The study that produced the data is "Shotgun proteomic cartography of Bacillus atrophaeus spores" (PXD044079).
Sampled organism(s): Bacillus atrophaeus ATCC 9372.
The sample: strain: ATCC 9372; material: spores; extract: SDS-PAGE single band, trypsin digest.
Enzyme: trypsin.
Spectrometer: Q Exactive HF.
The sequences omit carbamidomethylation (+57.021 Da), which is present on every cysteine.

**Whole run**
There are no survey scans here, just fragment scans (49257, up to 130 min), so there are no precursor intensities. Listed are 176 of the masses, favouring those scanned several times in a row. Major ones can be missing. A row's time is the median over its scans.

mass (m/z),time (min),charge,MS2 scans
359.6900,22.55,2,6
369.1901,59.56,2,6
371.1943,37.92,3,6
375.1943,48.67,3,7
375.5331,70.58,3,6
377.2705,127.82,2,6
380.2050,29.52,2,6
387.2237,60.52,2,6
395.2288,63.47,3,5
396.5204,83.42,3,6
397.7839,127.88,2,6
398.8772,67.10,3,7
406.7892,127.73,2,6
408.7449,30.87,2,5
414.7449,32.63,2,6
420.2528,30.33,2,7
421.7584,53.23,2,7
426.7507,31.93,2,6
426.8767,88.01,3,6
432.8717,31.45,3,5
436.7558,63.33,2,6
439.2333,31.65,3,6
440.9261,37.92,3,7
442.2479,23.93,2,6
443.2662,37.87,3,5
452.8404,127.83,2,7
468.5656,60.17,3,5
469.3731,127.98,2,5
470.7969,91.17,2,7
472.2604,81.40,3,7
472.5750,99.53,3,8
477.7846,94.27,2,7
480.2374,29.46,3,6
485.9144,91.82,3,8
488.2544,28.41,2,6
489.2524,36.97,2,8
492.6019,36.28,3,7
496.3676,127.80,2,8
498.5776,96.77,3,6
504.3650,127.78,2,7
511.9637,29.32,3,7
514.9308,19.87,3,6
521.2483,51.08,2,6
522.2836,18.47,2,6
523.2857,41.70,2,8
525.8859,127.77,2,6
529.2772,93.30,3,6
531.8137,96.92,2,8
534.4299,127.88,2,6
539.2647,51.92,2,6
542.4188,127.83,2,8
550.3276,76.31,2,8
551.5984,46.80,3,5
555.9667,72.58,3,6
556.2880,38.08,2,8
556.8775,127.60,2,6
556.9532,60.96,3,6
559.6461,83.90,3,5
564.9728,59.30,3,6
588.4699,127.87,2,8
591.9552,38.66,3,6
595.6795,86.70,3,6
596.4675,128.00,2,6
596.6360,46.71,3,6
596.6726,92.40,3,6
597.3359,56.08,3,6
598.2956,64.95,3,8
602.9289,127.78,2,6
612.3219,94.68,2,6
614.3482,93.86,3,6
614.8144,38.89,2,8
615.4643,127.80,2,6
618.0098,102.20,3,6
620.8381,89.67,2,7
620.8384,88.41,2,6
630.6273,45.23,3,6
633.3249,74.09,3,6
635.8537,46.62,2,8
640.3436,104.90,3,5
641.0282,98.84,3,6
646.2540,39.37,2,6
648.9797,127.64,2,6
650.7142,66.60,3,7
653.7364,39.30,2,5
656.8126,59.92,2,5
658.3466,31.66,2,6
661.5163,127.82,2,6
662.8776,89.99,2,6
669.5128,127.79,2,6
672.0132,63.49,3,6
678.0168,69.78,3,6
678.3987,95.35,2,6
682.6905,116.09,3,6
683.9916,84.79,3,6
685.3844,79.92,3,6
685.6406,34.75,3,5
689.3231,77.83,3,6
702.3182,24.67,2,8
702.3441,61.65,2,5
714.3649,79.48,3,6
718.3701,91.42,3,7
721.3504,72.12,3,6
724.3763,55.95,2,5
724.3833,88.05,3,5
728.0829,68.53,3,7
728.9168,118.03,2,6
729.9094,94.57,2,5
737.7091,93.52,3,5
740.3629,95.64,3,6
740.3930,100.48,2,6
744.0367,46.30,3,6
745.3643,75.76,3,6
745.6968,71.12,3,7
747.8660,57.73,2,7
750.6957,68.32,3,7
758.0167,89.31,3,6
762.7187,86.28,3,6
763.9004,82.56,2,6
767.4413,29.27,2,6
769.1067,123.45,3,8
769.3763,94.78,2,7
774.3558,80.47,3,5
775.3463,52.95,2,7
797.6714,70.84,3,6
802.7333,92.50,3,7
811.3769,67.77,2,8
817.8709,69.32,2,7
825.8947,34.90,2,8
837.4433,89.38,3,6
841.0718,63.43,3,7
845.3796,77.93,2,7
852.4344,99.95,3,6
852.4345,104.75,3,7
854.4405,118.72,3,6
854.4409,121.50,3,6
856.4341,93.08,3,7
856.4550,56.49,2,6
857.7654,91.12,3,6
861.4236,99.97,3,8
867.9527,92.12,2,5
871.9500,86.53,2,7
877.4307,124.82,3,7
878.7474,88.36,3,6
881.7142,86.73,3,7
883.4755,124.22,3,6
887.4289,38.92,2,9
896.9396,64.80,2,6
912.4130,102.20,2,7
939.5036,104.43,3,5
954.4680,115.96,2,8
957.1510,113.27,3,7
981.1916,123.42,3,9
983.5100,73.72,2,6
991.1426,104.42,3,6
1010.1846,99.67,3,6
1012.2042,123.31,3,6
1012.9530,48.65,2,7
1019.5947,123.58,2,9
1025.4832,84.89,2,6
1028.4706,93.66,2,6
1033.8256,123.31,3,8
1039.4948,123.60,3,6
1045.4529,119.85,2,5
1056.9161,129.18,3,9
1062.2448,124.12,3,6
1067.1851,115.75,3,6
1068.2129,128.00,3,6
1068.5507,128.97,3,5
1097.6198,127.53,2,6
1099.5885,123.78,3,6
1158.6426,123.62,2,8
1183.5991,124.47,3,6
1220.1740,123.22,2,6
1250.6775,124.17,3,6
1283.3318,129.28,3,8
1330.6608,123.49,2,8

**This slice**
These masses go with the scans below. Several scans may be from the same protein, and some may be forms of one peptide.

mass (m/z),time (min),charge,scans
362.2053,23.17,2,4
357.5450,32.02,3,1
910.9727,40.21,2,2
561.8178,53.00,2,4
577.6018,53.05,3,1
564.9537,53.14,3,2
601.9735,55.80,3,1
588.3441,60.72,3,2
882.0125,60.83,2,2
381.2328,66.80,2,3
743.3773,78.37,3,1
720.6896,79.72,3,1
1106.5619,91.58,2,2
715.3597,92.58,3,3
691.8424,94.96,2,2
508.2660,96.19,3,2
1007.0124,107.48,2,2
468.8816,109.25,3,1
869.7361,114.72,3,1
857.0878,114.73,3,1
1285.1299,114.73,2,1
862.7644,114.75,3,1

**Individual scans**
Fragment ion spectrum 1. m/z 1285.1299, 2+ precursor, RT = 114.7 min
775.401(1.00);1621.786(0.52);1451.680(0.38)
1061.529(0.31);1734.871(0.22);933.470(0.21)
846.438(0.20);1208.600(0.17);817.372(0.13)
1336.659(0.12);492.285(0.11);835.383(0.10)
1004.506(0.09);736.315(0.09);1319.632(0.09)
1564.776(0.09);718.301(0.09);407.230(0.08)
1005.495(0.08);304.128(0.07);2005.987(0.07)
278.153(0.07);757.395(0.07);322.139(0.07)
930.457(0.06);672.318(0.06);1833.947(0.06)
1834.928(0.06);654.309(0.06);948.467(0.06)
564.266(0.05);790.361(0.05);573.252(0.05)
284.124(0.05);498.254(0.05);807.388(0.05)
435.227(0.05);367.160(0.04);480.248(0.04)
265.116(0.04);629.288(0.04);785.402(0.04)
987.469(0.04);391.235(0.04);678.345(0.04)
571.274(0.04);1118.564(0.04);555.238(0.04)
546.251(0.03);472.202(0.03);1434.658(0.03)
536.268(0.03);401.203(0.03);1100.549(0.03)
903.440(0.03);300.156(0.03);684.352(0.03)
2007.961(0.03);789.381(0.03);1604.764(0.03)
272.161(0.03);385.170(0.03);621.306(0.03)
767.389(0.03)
What each peak is: 278.153 y2 +MK, 391.235 y3 +I, 492.285 y4 +T, 678.345 y6 +GE, 775.401 y7 +P, 846.438 y8 +A, 933.470 y9 +S, 1004.506 y10 +A, 1061.529 y11 +G, 1208.600 y12 +F, 1336.659 y13 +Q, 1451.680 y14 +D, 1564.776 y15 +I, 1621.786 y16 +G, 1734.871 y17 +L, 1833.947 y18 +V, 2005.987 y20 +GD, 265.116 b2 +YT, 322.139 b3 +G, 435.227 b4 +L, 564.266 b5 +E, 736.315 b7 +GD, 835.383 b8 +V, 948.467 b9 +L, 1005.495 b10 +G, 1118.564 b11 +I, 757.395 y7-18, 1319.632 y13-17, 1434.658 y14-17, 1604.764 y16-17, 304.128 b3-18, 546.251 b5-18, 718.301 b7-18, 817.372 b8-18, 930.457 b9-18, 987.469 b10-18, 1100.549 b11-18, 407.230 a4, 536.268 a5, 807.388 a8, 272.161 int(TGL), 284.124 int(PGE), 300.156 int(GLE), 385.170 int(PGET), 401.203 int(TGLE), 498.254 int(PGETI)
Leading candidate: YTGLEGDVLGIDQFGASAPGETIMK 99%

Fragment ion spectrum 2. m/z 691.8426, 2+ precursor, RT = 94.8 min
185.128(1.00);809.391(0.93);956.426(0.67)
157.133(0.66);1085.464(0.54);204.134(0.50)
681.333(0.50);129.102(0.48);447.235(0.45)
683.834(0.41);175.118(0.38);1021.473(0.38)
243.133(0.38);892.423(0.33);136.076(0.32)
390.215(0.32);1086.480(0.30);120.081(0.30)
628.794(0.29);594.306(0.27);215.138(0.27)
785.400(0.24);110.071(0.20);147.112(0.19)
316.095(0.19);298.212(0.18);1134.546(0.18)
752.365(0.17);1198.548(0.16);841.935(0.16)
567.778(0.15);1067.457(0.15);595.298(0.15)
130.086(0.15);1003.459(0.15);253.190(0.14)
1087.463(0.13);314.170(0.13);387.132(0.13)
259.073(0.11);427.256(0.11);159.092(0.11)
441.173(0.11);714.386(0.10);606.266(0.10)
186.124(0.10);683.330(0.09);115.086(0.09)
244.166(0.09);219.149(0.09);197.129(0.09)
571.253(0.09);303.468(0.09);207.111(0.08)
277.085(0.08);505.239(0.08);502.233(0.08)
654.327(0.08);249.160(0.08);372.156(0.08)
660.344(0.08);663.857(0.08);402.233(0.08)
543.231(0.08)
What each peak is: 147.112 y1 +K, 204.134 y2 +G, 390.215 y3 +W, 447.235 y4 +G, 594.306 y5 +F, 681.333 y6 +S, 752.365 y7 +A, 809.391 y8 +G, 956.426 y9 +M(ox), 1085.464 y10 +E, 1198.548 y11 +I, 185.128 b2 +LA, 298.212 b3 +I, 427.256 b4 +E, 129.102 y1-18, 130.086 y1-17, 186.124 y2-18, 892.423 y9-64, 1021.473 y10-64, 1067.457 y10-18, 157.133 a2, 683.330 prec-17^2, 215.138 int(IE-28), 243.133 int(IE), 259.073 int(EM(ox)-18), 277.085 int(EM(ox)), 314.170 int(AIE), 120.081 imm(F), 159.092 imm(W)
Leading candidate: LAIEM(ox)GASFGWGK 99%

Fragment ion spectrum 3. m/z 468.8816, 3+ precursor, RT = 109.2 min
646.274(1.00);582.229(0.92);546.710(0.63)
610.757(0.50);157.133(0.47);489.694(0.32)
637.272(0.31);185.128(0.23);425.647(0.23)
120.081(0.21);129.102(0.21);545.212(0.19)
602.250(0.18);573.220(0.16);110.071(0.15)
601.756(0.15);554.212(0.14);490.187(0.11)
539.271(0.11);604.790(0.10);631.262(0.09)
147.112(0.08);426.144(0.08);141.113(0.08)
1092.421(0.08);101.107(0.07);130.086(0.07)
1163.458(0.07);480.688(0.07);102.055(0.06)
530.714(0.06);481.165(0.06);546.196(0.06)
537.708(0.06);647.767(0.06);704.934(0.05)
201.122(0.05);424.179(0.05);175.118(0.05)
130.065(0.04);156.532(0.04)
What each peak is: no assignments
Leading candidate: no confident match

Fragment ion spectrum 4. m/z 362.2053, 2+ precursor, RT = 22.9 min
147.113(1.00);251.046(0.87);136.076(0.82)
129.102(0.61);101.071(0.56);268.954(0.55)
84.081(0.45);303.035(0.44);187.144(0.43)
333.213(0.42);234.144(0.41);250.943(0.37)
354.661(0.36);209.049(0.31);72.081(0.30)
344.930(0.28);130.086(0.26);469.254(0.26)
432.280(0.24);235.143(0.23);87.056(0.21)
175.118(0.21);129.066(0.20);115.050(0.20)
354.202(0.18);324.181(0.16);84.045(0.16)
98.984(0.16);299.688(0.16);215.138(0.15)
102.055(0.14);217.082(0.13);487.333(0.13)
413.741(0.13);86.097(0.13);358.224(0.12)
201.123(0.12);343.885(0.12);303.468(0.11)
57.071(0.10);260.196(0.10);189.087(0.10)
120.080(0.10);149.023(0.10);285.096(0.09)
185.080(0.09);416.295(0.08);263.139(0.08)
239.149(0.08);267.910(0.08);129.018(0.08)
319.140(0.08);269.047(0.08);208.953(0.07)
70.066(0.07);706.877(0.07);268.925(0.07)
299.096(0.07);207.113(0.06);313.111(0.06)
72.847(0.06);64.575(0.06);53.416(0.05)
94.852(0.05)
What each peak is: 147.113 y1 +K, 234.144 y2 +S, 333.213 y3 +V, 432.280 y4 +V, 129.066 b2 +GA, 129.102 y1-18, 130.086 y1-17, 101.071 a2, 72.081 imm(V), 84.081 imm(K-17), 136.076 imm(Y)
Leading candidate: GAYVVSK 99%

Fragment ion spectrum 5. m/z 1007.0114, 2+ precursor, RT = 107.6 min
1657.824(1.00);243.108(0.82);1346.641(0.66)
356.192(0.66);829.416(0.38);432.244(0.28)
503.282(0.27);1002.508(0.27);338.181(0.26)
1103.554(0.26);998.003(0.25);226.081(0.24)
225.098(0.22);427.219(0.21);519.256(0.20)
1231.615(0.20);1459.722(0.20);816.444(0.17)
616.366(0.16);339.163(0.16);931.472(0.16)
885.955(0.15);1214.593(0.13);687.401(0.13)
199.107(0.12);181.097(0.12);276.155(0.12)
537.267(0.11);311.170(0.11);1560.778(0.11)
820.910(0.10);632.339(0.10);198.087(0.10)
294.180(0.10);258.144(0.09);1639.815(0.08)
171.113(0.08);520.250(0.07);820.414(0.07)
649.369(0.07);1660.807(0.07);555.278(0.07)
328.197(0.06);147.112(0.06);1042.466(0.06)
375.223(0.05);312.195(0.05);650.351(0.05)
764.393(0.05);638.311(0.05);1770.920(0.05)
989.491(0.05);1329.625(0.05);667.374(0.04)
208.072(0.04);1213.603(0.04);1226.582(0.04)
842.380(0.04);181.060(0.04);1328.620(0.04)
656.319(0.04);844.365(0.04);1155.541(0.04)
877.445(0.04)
What each peak is: 147.112 y1 +K, 276.155 y2 +E, 375.223 y3 +V, 432.244 y4 +G, 503.282 y5 +A, 616.366 y6 +L, 687.401 y7 +A, 816.444 y8 +E, 931.472 y9 +D, 1002.508 y10 +A, 1103.554 y11 +T, 1231.615 y12 +Q, 1346.641 y13 +D, 1459.722 y14 +I, 1560.778 y15 +T, 1657.824 y16 +P, 829.416 y16^2, 1770.920 y17 +L, 885.955 y17^2, 243.108 b2 +QN, 356.192 b3 +L, 667.374 b6 +PTI, 258.144 y2-18, 1213.603 y12-18, 1214.593 y12-17, 1328.620 y13-18, 1329.625 y13-17, 1639.815 y16-18, 820.414 y16-18^2, 820.910 y16-17^2, 877.445 y17-17^2, 225.098 b2-18, 226.081 b2-17, 338.181 b3-18, 339.163 b3-17, 537.267 b5-17, 649.369 b6-18, 650.351 b6-17, 764.393 b7-18, 328.197 a3, 998.003 prec-18^2, 171.113 int(PT-28), 181.097 int(PT-18), 199.107 int(PT), 427.219 int(PTID), 555.278 int(PTIDQ), 656.319 int(PTIDQT)
Leading candidate: QNLPTIDQTADEALAGVEK 99%

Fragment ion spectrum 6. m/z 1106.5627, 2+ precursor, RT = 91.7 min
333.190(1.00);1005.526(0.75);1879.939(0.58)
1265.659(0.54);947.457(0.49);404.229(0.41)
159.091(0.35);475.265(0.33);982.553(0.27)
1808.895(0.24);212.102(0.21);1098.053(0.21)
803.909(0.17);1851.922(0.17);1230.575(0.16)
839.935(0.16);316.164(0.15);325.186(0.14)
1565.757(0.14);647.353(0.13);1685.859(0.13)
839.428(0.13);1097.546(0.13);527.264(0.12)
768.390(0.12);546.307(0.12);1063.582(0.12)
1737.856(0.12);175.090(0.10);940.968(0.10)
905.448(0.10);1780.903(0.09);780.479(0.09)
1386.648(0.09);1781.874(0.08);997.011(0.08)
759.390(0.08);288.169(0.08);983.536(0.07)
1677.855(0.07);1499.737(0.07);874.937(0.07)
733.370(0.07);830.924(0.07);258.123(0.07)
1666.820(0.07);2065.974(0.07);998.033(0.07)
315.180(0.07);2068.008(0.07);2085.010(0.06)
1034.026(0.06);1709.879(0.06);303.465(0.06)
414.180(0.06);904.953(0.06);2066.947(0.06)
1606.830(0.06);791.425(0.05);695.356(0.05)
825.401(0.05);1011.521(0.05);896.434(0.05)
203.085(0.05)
What each peak is: 333.190 y2 +WK, 404.229 y3 +A, 475.265 y4 +A, 546.307 y5 +A, 647.353 y6 +T, 947.457 y9 +GNE, 1230.575 y12 +PAD, 1499.737 y14 +IR, 1685.859 y16 +SV, 1005.526 y19^2 +PNL, 203.085 b2 +AM, 414.180 b4 +PN, 527.264 b5 +L, 982.553 b9, 1265.659 b12 +PAD, 1565.757 b15 +GNE, 1666.820 b16 +T, 1737.856 b17 +A, 1808.895 b18 +A, 904.953 b18^2, 1879.939 b19 +A, 315.180 y2-18, 316.164 y2-17, 1780.903 y17-18, 997.011 y19-17^2, 695.356 b7-18, 825.401 b16-17^2, 896.434 b18-17^2, 175.090 a2, 1097.546 prec-18^2, 1098.053 prec-17^2, 212.102 int(PN), 258.123 int(AW), 325.186 int(PNL), 159.091 imm(W), 905.448 b18^2 13C
Leading candidate: AMPNLSVIRPADGNETAAAWK 99%

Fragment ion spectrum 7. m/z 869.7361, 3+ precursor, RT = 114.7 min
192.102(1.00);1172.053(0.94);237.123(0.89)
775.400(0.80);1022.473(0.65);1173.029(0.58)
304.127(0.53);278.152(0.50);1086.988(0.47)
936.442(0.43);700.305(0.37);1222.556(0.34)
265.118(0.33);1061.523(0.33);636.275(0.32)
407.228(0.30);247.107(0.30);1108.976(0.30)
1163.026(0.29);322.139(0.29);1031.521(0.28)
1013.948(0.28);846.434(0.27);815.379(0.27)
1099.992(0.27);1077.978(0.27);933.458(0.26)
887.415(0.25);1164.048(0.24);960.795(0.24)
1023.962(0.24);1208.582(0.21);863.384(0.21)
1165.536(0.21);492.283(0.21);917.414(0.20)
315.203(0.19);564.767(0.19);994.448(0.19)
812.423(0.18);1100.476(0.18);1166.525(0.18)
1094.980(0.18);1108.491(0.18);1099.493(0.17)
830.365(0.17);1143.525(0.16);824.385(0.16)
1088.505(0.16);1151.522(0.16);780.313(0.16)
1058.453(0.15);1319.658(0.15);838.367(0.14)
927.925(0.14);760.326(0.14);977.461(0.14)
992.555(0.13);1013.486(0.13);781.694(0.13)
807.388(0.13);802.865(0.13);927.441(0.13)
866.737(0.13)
Compared with scan 1, this peptide measures about 37.94 Da heavier. Recurring here: that scan's b3, y2, y4, y7, y8, y9, y11 and y12.
What each peak is: 278.152 y2 +MK, 492.283 y4 +TI, 775.400 y7 +PGE, 846.434 y8 +A, 933.458 y9 +S, 1061.523 y11 +GA, 1208.582 y12 +F, 830.365 y16^2, 936.442 y18^2 +VL, 1022.473 y20^2 +GD, 1086.988 y21^2 +E, 1143.525 y22^2 +L, 1172.053 y23^2 +G, 781.694 y23^3, 1222.556 y24^2 +T, 815.379 y24^3, 265.118 b2 +YT, 322.139 b3 +G, 927.441 y18-18^2, 927.925 y18-17^2, 1013.948 y20-17^2, 1077.978 y21-18^2, 1163.026 y23-18^2, 247.107 b2-18, 304.127 b3-18, 237.123 a2
Leading candidate: YTGLEGDVLGIDQFGASAPGETIMK, carrying a calcium ion in place of two protons (+37.947 Da) at an undetermined site 90%

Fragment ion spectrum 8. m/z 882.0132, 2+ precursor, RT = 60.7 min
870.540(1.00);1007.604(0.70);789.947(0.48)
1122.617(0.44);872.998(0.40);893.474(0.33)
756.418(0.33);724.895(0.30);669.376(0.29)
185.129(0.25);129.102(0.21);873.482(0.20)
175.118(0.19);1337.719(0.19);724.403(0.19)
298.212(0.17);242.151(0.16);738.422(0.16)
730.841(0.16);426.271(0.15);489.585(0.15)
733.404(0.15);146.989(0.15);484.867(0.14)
What each peak is: 175.118 y1 +R, 870.540 y8, 1007.604 y9 +H, 1122.617 y10 +D, 669.376 y12^2 +SK, 733.404 y13^2 +Q, 789.947 y14^2 +L, 185.129 b2 +LA, 298.212 b3 +L, 426.271 b4 +Q, 756.418 b7 +SKD, 893.474 b8 +H, 724.403 y13-18^2, 724.895 y13-17^2, 738.422 b7-18, 872.998 prec-18^2, 873.482 prec-17^2
Leading candidate: LALQSKDHPTALVLTR 90%

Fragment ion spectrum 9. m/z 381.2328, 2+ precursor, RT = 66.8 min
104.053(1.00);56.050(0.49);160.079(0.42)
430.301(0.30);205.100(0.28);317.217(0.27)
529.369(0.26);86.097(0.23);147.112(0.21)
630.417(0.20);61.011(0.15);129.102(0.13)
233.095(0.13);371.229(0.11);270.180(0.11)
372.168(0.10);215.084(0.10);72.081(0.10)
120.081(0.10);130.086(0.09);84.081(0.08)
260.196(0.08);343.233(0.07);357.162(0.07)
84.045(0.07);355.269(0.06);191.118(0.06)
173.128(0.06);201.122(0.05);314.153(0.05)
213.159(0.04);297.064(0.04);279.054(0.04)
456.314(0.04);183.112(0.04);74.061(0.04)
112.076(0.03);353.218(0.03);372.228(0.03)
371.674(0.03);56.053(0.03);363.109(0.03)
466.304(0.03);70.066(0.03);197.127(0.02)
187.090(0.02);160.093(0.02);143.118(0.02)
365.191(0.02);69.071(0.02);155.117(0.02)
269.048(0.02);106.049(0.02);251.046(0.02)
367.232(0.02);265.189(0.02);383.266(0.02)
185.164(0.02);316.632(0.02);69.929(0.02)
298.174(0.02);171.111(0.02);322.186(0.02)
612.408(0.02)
What each peak is: 147.112 y1 +K, 260.196 y2 +I, 317.217 y3 +G, 430.301 y4 +L, 529.369 y5 +V, 265.189 y5^2, 630.417 y6 +T, 233.095 b2 +MT, 129.102 y1-18, 130.086 y1-17, 612.408 y6-18, 215.084 b2-18, 314.153 b3-18, 205.100 a2, 372.228 prec-18^2, 143.118 int(LG-28), 171.111 int(LG), 173.128 int(TV-28), 183.112 int(TV-18), 185.164 int(VL-28), 201.122 int(TV), 213.159 int(VL), 270.180 int(VLG), 371.229 int(TVLG), 383.266 int(VLGI), 72.081 imm(V), 74.061 imm(T), 84.081 imm(K-17), 86.097 imm(L/I), 104.053 imm(M)
Leading candidate: MTVLGIK 99%

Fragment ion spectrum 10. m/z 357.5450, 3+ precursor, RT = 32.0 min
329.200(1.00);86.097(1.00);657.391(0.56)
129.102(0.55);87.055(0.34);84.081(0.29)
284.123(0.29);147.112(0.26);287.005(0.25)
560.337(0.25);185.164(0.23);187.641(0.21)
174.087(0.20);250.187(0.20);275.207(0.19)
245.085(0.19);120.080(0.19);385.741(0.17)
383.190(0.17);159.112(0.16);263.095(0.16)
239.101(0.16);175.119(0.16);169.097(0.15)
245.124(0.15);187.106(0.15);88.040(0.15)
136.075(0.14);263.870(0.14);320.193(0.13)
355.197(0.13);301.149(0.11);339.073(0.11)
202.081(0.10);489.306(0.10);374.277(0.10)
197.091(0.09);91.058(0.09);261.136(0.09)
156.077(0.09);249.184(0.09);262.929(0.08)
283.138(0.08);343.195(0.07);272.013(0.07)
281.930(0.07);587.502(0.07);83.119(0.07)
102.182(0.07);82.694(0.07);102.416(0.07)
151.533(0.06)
What each peak is: 147.112 y1 +K, 275.207 y2 +K, 374.277 y3 +V, 187.641 y3^2, 489.306 y4 +D, 560.337 y5 +A, 657.391 y6 +P, 329.200 y6^2, 385.741 y7^2 +L, 202.081 b2 +NS, 301.149 b3 +V, 129.102 y1-18, 320.193 y6-18^2, 283.138 b3-18, 284.123 b3-17, 87.055 a1, 174.087 a2, 159.112 int(SV-28), 169.097 int(PA), 187.106 int(SV), 343.195 int(DVK), 383.190 int(PADV), 84.081 imm(K-17), 86.097 imm(L/I), 88.040 imm(D)
Leading candidate: NSVLPADVKK 99%

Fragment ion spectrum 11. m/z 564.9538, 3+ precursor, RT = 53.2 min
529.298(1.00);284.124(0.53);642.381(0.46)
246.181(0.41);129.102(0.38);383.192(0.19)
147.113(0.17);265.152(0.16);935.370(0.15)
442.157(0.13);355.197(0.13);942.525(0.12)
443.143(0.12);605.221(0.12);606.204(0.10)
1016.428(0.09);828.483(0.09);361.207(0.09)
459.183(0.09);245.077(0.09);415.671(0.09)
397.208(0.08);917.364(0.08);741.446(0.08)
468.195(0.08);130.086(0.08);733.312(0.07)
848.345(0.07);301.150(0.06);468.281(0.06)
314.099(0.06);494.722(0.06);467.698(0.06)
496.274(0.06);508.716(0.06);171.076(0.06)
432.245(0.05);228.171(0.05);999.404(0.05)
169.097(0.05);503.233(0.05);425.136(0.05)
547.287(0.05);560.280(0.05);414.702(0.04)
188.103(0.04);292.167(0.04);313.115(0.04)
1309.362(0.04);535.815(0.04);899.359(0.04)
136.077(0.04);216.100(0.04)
What each peak is: 147.113 y1 +K, 246.181 y2 +V, 361.207 y3 +D, 432.245 y4 +A, 529.298 y5 +P, 265.152 y5^2, 642.381 y6 +L, 741.446 y7 +V, 828.483 y8 +S, 942.525 y9 +N, 535.815 y10^2 +K, 216.100 b2 +QS, 129.102 y1-18, 130.086 y1-17, 228.171 y2-18, 313.115 b3-18, 314.099 b3-17, 442.157 b4-18, 443.143 b4-17, 605.221 b5-18, 606.204 b5-17, 733.312 b6-18, 848.345 b7-17, 935.370 b8-17, 467.698 b8-18^2, 468.195 b8-17^2, 188.103 a2, 169.097 int(PA), 245.077 int(DE), 284.124 int(PAD), 292.167 int(YK), 301.150 int(NSV), 383.192 int(PADV), 397.208 int(LPAD), 136.077 imm(Y)
Leading candidate: QSDEYKNSVLPADVK 99%

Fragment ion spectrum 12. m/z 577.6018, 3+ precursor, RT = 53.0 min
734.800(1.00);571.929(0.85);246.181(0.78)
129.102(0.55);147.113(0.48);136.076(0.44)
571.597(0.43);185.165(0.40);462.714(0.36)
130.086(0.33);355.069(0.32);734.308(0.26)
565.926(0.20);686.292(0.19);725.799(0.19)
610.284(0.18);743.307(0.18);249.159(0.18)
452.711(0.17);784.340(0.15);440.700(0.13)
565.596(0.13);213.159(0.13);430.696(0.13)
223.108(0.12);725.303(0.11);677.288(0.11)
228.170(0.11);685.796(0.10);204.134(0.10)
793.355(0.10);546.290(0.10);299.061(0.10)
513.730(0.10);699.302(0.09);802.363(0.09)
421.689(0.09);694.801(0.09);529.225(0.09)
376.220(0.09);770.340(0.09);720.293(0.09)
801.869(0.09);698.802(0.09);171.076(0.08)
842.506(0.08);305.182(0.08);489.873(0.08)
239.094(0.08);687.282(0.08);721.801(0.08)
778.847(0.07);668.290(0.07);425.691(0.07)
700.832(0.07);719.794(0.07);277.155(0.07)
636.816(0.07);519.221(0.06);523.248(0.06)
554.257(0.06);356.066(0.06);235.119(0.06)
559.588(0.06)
What each peak is: no assignments
Leading candidate: unidentified

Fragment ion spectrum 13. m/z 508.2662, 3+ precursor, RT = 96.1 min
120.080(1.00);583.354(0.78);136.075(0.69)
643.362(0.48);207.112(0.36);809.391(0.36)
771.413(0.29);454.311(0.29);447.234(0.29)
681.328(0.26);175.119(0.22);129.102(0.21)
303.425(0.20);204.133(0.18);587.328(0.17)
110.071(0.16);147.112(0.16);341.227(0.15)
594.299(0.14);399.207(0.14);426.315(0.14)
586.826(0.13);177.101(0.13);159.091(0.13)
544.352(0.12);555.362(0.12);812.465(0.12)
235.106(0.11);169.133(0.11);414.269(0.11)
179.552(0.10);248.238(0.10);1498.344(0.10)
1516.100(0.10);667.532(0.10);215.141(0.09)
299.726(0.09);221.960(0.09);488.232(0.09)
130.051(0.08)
Against scan 2, the neutral mass is about 140.11 Da heavier. Shared peaks include scan 2's y1, y2, y4, y5, y6 and y8.
What each peak is: 147.112 y1 +K, 204.133 y2 +G, 447.234 y4 +GW, 594.299 y5 +F, 681.328 y6 +S, 809.391 y8 +GA, 341.227 b3 +RLA, 454.311 b4 +I, 583.354 b5 +E, 771.413 b7 +MG, 129.102 y1-18, 426.315 a4, 555.362 a5, 207.112 int(SF-28), 235.106 int(SF), 120.080 imm(F), 159.091 imm(W)
Leading candidate: RLAIEMGASFGWGK 99%

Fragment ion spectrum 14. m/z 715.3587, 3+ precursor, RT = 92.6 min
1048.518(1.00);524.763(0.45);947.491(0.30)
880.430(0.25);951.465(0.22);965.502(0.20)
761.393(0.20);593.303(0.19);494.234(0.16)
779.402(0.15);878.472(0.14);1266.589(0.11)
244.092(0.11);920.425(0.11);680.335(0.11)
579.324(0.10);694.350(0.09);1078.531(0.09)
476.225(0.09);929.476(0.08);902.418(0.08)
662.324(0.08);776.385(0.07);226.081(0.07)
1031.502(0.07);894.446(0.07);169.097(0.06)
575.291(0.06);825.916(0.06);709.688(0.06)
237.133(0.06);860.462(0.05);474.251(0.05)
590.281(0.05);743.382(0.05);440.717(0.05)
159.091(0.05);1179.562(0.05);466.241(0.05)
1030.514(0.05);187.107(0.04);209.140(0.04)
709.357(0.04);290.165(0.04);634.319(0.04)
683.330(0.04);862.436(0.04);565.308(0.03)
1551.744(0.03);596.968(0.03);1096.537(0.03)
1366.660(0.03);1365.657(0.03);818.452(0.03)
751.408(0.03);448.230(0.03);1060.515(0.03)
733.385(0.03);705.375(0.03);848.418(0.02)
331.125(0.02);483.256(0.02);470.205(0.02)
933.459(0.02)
What each peak is: 579.324 y4, 290.165 y4^2, 694.350 y5 +D, 880.430 y6 +W, 440.717 y6^2, 951.465 y7 +A, 1048.518 y8 +P, 524.763 y8^2, 1179.562 y9 +M, 590.281 y9^2, 1266.589 y10 +S, 1365.657 y11 +V, 683.330 y11^2, 776.385 y13^2 +SV, 825.916 y14^2 +V, 894.446 y15^2 +H, 244.092 b2 +EN, 494.234 b4 +IH, 593.303 b5 +V, 680.335 b6 +S, 779.402 b7 +V, 878.472 b8 +V, 965.502 b9 +S, 483.256 b9^2, 1096.537 b10 +M, 933.459 y7-18, 1030.514 y8-18, 226.081 b2-18, 476.225 b4-18, 575.291 b5-18, 662.324 b6-18, 761.393 b7-18, 860.462 b8-18, 947.491 b9-18, 474.251 b9-18^2, 1078.531 b10-18, 466.241 a4, 565.308 a5, 751.408 a7, 709.357 prec-18^3, 169.097 int(PA), 187.107 int(VS), 209.140 int(HV-28), 237.133 int(HV), 470.205 int(PAWD), 159.091 imm(W), 709.688 prec-18^3 13C, 1366.660 y11 13C
Leading candidate: ENIHVSVVSMPAWDRFEK 99%

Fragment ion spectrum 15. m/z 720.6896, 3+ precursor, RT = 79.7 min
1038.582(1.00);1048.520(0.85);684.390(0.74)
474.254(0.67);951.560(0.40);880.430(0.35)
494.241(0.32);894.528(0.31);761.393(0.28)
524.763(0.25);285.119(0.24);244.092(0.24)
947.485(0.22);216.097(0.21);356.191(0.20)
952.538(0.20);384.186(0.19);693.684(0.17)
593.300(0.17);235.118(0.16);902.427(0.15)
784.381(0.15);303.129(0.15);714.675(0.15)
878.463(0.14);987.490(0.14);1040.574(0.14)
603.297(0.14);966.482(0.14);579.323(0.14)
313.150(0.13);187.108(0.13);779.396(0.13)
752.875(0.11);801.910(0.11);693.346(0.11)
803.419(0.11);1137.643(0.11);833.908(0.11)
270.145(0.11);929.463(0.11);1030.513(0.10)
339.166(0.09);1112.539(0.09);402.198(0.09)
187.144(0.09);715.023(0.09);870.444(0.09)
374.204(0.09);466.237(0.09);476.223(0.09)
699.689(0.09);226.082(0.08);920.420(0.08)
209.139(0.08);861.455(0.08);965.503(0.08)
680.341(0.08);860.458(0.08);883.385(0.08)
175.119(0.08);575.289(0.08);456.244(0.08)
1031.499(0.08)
Relative to scan 14, this peptide measures about 15.99 Da heavier. Shared peaks include scan 14's b6, b7, b8, b9, y4, y6, y8 and y8^2. Moved by the same mass, divided by the ion's charge: scan 14's b10 to 1112.539, y13^2 to 784.381, y14^2 to 833.908.
What each peak is: 579.323 y4, 880.430 y6 +WD, 1048.520 y8 +PA, 524.763 y8^2, 784.381 y13^2, 833.908 y14^2 +V, 244.092 b2 +EN, 593.300 b5 +IHV, 680.341 b6 +S, 779.396 b7 +V, 878.463 b8 +V, 965.503 b9 +S, 1112.539 b10 +M(ox), 1030.513 y8-18, 1031.499 y8-17, 801.910 y14-64^2, 226.082 b2-18, 339.166 b3-18, 476.223 b4-18, 575.289 b5-18, 761.393 b7-18, 860.458 b8-18, 947.485 b9-18, 474.254 b9-18^2, 216.097 a2, 187.108 int(VS), 861.455 b8-18 13C
Leading candidate: ENIHVSVVSM(ox)PAWDRFEK 99%
Probable co-eluting peptide: SGASVSGPIPLPTEK, 2+, precursor 720.39. Ions: 303.129 b4, 402.198 b5, 684.390 y6, 894.528 y8, 1038.582 y10, 1137.643 y11

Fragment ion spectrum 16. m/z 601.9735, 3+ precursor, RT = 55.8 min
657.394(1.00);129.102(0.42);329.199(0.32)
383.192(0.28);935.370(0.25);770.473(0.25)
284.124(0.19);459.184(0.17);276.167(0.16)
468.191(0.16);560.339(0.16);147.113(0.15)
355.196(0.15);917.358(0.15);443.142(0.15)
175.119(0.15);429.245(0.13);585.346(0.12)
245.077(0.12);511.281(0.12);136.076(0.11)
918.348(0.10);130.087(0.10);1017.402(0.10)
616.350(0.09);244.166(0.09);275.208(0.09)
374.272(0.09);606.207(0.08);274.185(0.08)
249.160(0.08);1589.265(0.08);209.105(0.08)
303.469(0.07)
Against scan 10, the neutral mass is about 733.29 Da heavier. Recurring here: that scan's y1, y2, y3, y5, y6 and y6^2. Moved by the same mass: that scan's b2 to 935.370 (b8 here).
What each peak is: 147.113 y1 +K, 275.208 y2 +K, 374.272 y3 +V, 560.339 y5 +AD, 657.394 y6 +P, 329.199 y6^2, 770.473 y7 +L, 443.142 b4, 606.207 b5 +Y, 935.370 b8 +KNS, 468.191 b8^2, 129.102 y1-18, 130.087 y1-17, 917.358 b8-18, 918.348 b8-17, 459.184 b8-18^2, 1017.402 b9-17, 245.077 int(DE), 284.124 int(PAD), 383.192 int(PADV), 429.245 int(KNSV), 136.076 imm(Y)
Leading candidate: (pyro)-QSDEYKNSVLPADVKK 99%

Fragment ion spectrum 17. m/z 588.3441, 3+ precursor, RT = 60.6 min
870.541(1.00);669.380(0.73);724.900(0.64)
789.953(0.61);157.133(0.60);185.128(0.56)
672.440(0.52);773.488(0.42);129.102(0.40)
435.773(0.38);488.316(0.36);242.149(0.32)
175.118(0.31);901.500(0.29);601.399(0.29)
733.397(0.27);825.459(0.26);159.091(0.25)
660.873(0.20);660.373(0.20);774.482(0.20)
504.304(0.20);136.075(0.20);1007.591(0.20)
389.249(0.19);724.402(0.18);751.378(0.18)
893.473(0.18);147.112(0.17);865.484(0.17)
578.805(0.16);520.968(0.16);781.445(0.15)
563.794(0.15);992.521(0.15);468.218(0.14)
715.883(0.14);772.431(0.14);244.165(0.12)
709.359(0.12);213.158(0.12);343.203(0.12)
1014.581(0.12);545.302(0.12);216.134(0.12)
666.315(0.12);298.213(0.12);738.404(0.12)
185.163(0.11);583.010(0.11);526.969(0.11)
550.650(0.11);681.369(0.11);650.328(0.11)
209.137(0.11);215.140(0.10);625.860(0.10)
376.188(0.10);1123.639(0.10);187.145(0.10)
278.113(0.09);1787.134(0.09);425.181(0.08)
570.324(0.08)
The same neutral mass as scan 8, in a different charge state and at about the same time. Recurring here: that scan's b3, b8, y1, y8, y9, y12^2, y13^2 and y14^2.
What each peak is: 175.118 y1 +R, 389.249 y3 +LT, 488.316 y4 +V, 601.399 y5 +L, 672.440 y6 +A, 773.488 y7 +T, 870.541 y8 +P, 435.773 y8^2, 1007.591 y9 +H, 504.304 y9^2, 625.860 y11^2 +KD, 669.380 y12^2 +S, 733.397 y13^2 +Q, 789.953 y14^2 +L, 526.969 y14^3, 825.459 y15^2 +A, 550.650 y15^3, 185.128 b2 +LA, 298.213 b3 +L, 893.473 b8, 660.373 y12-18^2, 660.873 y12-17^2, 724.402 y13-18^2, 724.900 y13-17^2, 781.445 y14-17^2, 738.404 b7-18, 157.133 a2, 865.484 a8, 185.163 int(LV-28), 187.145 int(LT-28), 213.158 int(LV), 215.140 int(LT), 216.134 int(SK), 242.149 int(LQ), 468.218 int(SKDH)
Leading candidate: LALQSKDHPTALVLTR 99%

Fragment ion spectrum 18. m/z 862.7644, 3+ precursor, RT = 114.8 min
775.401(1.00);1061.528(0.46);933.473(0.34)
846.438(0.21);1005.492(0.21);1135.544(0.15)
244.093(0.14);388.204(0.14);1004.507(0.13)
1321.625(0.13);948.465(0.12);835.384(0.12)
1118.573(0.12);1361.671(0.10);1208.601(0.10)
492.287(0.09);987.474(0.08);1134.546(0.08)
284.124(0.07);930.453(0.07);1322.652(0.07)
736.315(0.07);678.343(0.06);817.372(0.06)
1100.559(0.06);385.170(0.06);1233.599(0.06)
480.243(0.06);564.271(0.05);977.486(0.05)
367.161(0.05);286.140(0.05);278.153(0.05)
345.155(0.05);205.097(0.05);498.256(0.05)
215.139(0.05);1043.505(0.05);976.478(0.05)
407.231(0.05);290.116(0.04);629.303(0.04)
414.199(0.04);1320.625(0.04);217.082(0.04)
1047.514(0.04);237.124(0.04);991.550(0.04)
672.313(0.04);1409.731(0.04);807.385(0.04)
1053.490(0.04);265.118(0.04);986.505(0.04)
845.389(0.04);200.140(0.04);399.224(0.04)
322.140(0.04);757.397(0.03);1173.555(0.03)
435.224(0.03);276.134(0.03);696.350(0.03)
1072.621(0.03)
What each peak is: 278.153 y2 +MK, 492.287 y4 +TI, 678.343 y6 +GE, 265.118 b2 +YT, 322.140 b3 +G, 435.224 b4 +L, 564.271 b5 +E, 736.315 b7 +GD, 835.384 b8 +V, 948.465 b9 +L, 1005.492 b10 +G, 1118.573 b11 +I, 1233.599 b12 +D, 1361.671 b13 +Q, 817.372 b8-18, 930.453 b9-18, 987.474 b10-18, 1100.559 b11-18, 237.124 a2, 407.231 a4, 807.385 a8, 276.134 int(FGA), 286.140 int(GID), 399.224 int(LGID), 414.199 int(GIDQ)
Leading candidate: YTGLEGDVLGIDQFGASAP(ox)GETIMK at M+1 80%; YTGLEGDVLGIDQFGASAPGETIM(ox)K at M+1 5%
Same sequence; the site is what is uncertain.

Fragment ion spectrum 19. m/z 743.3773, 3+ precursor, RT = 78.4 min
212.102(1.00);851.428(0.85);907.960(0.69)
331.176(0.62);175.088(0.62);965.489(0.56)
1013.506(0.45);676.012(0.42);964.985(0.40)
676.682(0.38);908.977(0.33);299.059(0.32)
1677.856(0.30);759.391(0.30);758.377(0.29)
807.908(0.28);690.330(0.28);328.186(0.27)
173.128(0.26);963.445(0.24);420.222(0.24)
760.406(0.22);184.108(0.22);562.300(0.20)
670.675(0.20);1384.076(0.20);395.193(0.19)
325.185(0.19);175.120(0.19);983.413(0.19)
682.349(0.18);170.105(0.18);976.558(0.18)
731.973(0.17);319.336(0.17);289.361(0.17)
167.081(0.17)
What each peak is: 420.222 y3 +AW(ox)K, 562.300 y5 +AA, 963.445 y9, 758.377 y14^2, 807.908 y15^2 +V, 851.428 y16^2 +S, 907.960 y17^2 +L, 964.985 y18^2 +N, 1013.506 y19^2 +P, 676.012 y19^3, 331.176 y2-18, 175.088 a2, 325.185 int(PNL), 965.489 y18^2 13C
Leading candidate: AMPNLSVIRPADGNETAAAW(ox)K 40%; another sequence or form 60%

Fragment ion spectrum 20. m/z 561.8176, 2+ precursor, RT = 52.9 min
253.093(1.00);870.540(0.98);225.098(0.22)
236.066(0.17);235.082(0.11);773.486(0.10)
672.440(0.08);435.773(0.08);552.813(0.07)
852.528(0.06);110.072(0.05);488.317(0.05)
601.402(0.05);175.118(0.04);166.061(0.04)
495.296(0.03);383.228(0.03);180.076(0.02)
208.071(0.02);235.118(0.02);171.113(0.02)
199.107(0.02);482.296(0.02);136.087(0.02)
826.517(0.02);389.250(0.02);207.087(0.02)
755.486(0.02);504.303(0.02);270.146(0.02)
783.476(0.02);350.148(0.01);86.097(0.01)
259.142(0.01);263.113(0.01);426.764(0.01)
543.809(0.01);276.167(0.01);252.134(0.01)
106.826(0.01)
Relative to scan 17, the neutral mass is about 640.39 Da lighter. Shared peaks include scan 17's y3, y4, y5, y6, y7, y8, y8^2 and y9^2.
What each peak is: 175.118 y1 +R, 276.167 y2 +T, 389.250 y3 +L, 488.317 y4 +V, 601.402 y5 +L, 672.440 y6 +A, 773.486 y7 +T, 870.540 y8 +P, 435.773 y8^2, 504.303 y9^2 +H, 253.093 b2 +DH, 350.148 b3 +P, 259.142 y2-17, 852.528 y8-18, 426.764 y8-18^2, 495.296 y9-18^2, 235.082 b2-18, 225.098 a2, 552.813 prec-18^2, 171.113 int(PT-28), 199.107 int(PT), 235.118 int(HP), 252.134 int(PTA-18), 270.146 int(PTA), 383.228 int(PTAL), 482.296 int(PTALV), 86.097 imm(L/I), 110.072 imm(H)
Leading candidate: DHPTALVLTR 99%

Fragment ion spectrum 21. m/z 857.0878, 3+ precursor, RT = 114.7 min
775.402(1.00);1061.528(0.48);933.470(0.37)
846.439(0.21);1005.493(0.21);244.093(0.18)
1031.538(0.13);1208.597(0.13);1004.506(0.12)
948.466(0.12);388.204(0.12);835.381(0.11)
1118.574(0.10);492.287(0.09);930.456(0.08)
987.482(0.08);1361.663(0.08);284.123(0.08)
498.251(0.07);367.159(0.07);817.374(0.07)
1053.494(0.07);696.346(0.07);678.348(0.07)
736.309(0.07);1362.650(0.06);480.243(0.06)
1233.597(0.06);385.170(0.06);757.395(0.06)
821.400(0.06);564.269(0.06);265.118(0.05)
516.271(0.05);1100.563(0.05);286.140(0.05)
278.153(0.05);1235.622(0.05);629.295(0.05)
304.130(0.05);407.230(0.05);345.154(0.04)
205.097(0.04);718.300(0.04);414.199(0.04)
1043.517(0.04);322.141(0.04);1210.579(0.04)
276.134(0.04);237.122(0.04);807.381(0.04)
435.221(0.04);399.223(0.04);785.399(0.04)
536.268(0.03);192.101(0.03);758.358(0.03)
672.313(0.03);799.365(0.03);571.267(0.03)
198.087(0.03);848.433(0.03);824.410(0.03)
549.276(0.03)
The same neutral mass as scan 1, in a different charge state and at about the same time. The peaks in common include scan 1's y4, y6, y7, y8, y9, y10, y11 and y12.
What each peak is: 278.153 y2 +MK, 492.287 y4 +TI, 678.348 y6 +GE, 775.402 y7 +P, 388.204 y7^2, 846.439 y8 +A, 933.470 y9 +S, 1004.506 y10 +A, 1061.528 y11 +G, 1208.597 y12 +F, 265.118 b2 +YT, 322.141 b3 +G, 435.221 b4 +L, 564.269 b5 +E, 736.309 b7 +GD, 835.381 b8 +V, 948.466 b9 +L, 1005.493 b10 +G, 1118.574 b11 +I, 1233.597 b12 +D, 1361.663 b13 +Q, 757.395 y7-18, 1043.517 y11-18, 304.130 b3-18, 718.300 b7-18, 817.374 b8-18, 930.456 b9-18, 987.482 b10-18, 1100.563 b11-18, 237.122 a2, 407.230 a4, 536.268 a5, 205.097 int(FG), 244.093 int(DQ), 276.134 int(QF), 284.123 int(PGE), 286.140 int(GID), 385.170 int(PGET), 399.223 int(LGID), 414.199 int(GIDQ), 629.295 int(PGETIM)
Leading candidate: YTGLEGDVLGIDQFGASAPGETIMK 99%

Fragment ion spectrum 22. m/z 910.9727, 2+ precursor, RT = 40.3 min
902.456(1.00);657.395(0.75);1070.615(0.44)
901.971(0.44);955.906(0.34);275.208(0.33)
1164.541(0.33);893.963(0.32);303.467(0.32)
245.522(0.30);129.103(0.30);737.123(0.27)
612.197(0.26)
Compared with scan 11, the neutral mass is about 128.09 Da heavier. Shifted by that mass: scan 11's y1 to 275.208 (y2 here), y5 to 657.395 (y6 here), y9 to 1070.615 (y10 here).
What each peak is: 275.208 y2 +KK, 657.395 y6, 1070.615 y10, 1164.541 b10, 129.103 y1-18, 901.971 prec-18^2, 902.456 prec-17^2
Leading candidate: QSDEYKNSVLPADVKK 60%; another sequence or form 40%

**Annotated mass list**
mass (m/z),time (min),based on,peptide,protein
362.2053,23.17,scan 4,GAYVVSK,Transketolase (A0ABM5LWU4)
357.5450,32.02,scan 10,NSVLPADVKK,Transketolase (A0ABM5LWU4)
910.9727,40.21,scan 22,QSDEYKNSVLPADVKK (uncertain),"Transketolase (A0ABM5LWU4), if the peptide is right"
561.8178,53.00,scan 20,DHPTALVLTR,Transketolase (A0ABM5LWU4)
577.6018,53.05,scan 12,no label,-
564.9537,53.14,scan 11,QSDEYKNSVLPADVK,Transketolase (A0ABM5LWU4)
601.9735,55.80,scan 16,(pyro)-QSDEYKNSVLPADVKK,Transketolase (A0ABM5LWU4)
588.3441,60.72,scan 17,LALQSKDHPTALVLTR,Transketolase (A0ABM5LWU4)
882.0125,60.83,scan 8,LALQSKDHPTALVLTR,Transketolase (A0ABM5LWU4)
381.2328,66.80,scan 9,MTVLGIK,Glycine betaine ABC transporter (Permease) (A0ABM5M490)
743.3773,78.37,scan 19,AMPNLSVIRPADGNETAAAW(ox)K (only a guess),"Transketolase (A0ABM5LWU4), if the peptide is right"
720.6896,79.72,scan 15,ENIHVSVVSM(ox)PAWDRFEK,Transketolase (A0ABM5LWU4)
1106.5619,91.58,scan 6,AMPNLSVIRPADGNETAAAWK,Transketolase (A0ABM5LWU4)
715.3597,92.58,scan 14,ENIHVSVVSMPAWDRFEK,Transketolase (A0ABM5LWU4)
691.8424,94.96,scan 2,LAIEM(ox)GASFGWGK,Transketolase (A0ABM5LWU4)
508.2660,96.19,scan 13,RLAIEMGASFGWGK,Transketolase (A0ABM5LWU4)
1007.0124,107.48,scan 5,QNLPTIDQTADEALAGVEK,Transketolase (A0ABM5LWU4)
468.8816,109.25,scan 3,no label,-
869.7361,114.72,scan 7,"YTGLEGDVLGIDQFGASAPGETIMK plus a calcium ion in place of two protons (+37.947 Da), site not determined",Transketolase (A0ABM5LWU4)
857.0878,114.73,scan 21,YTGLEGDVLGIDQFGASAPGETIMK,Transketolase (A0ABM5LWU4)
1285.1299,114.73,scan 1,YTGLEGDVLGIDQFGASAPGETIMK,Transketolase (A0ABM5LWU4)
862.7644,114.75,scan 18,YTGLEGDVLGIDQFGASAP(ox)GETIMK at M+1 (site uncertain),Transketolase (A0ABM5LWU4)

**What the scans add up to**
- Scans 1, 2, 4, 5, 6, 7, 8, 10, 11, 13, 14, 15, 16, 17, 18, 20 and 21: 12 peptides of Transketolase (BATR1942_06975, A0ABM5LWU4). These scans cover residues 484-546 and 576-648 of its 667 residues. Scans 19 and 22 may belong here too.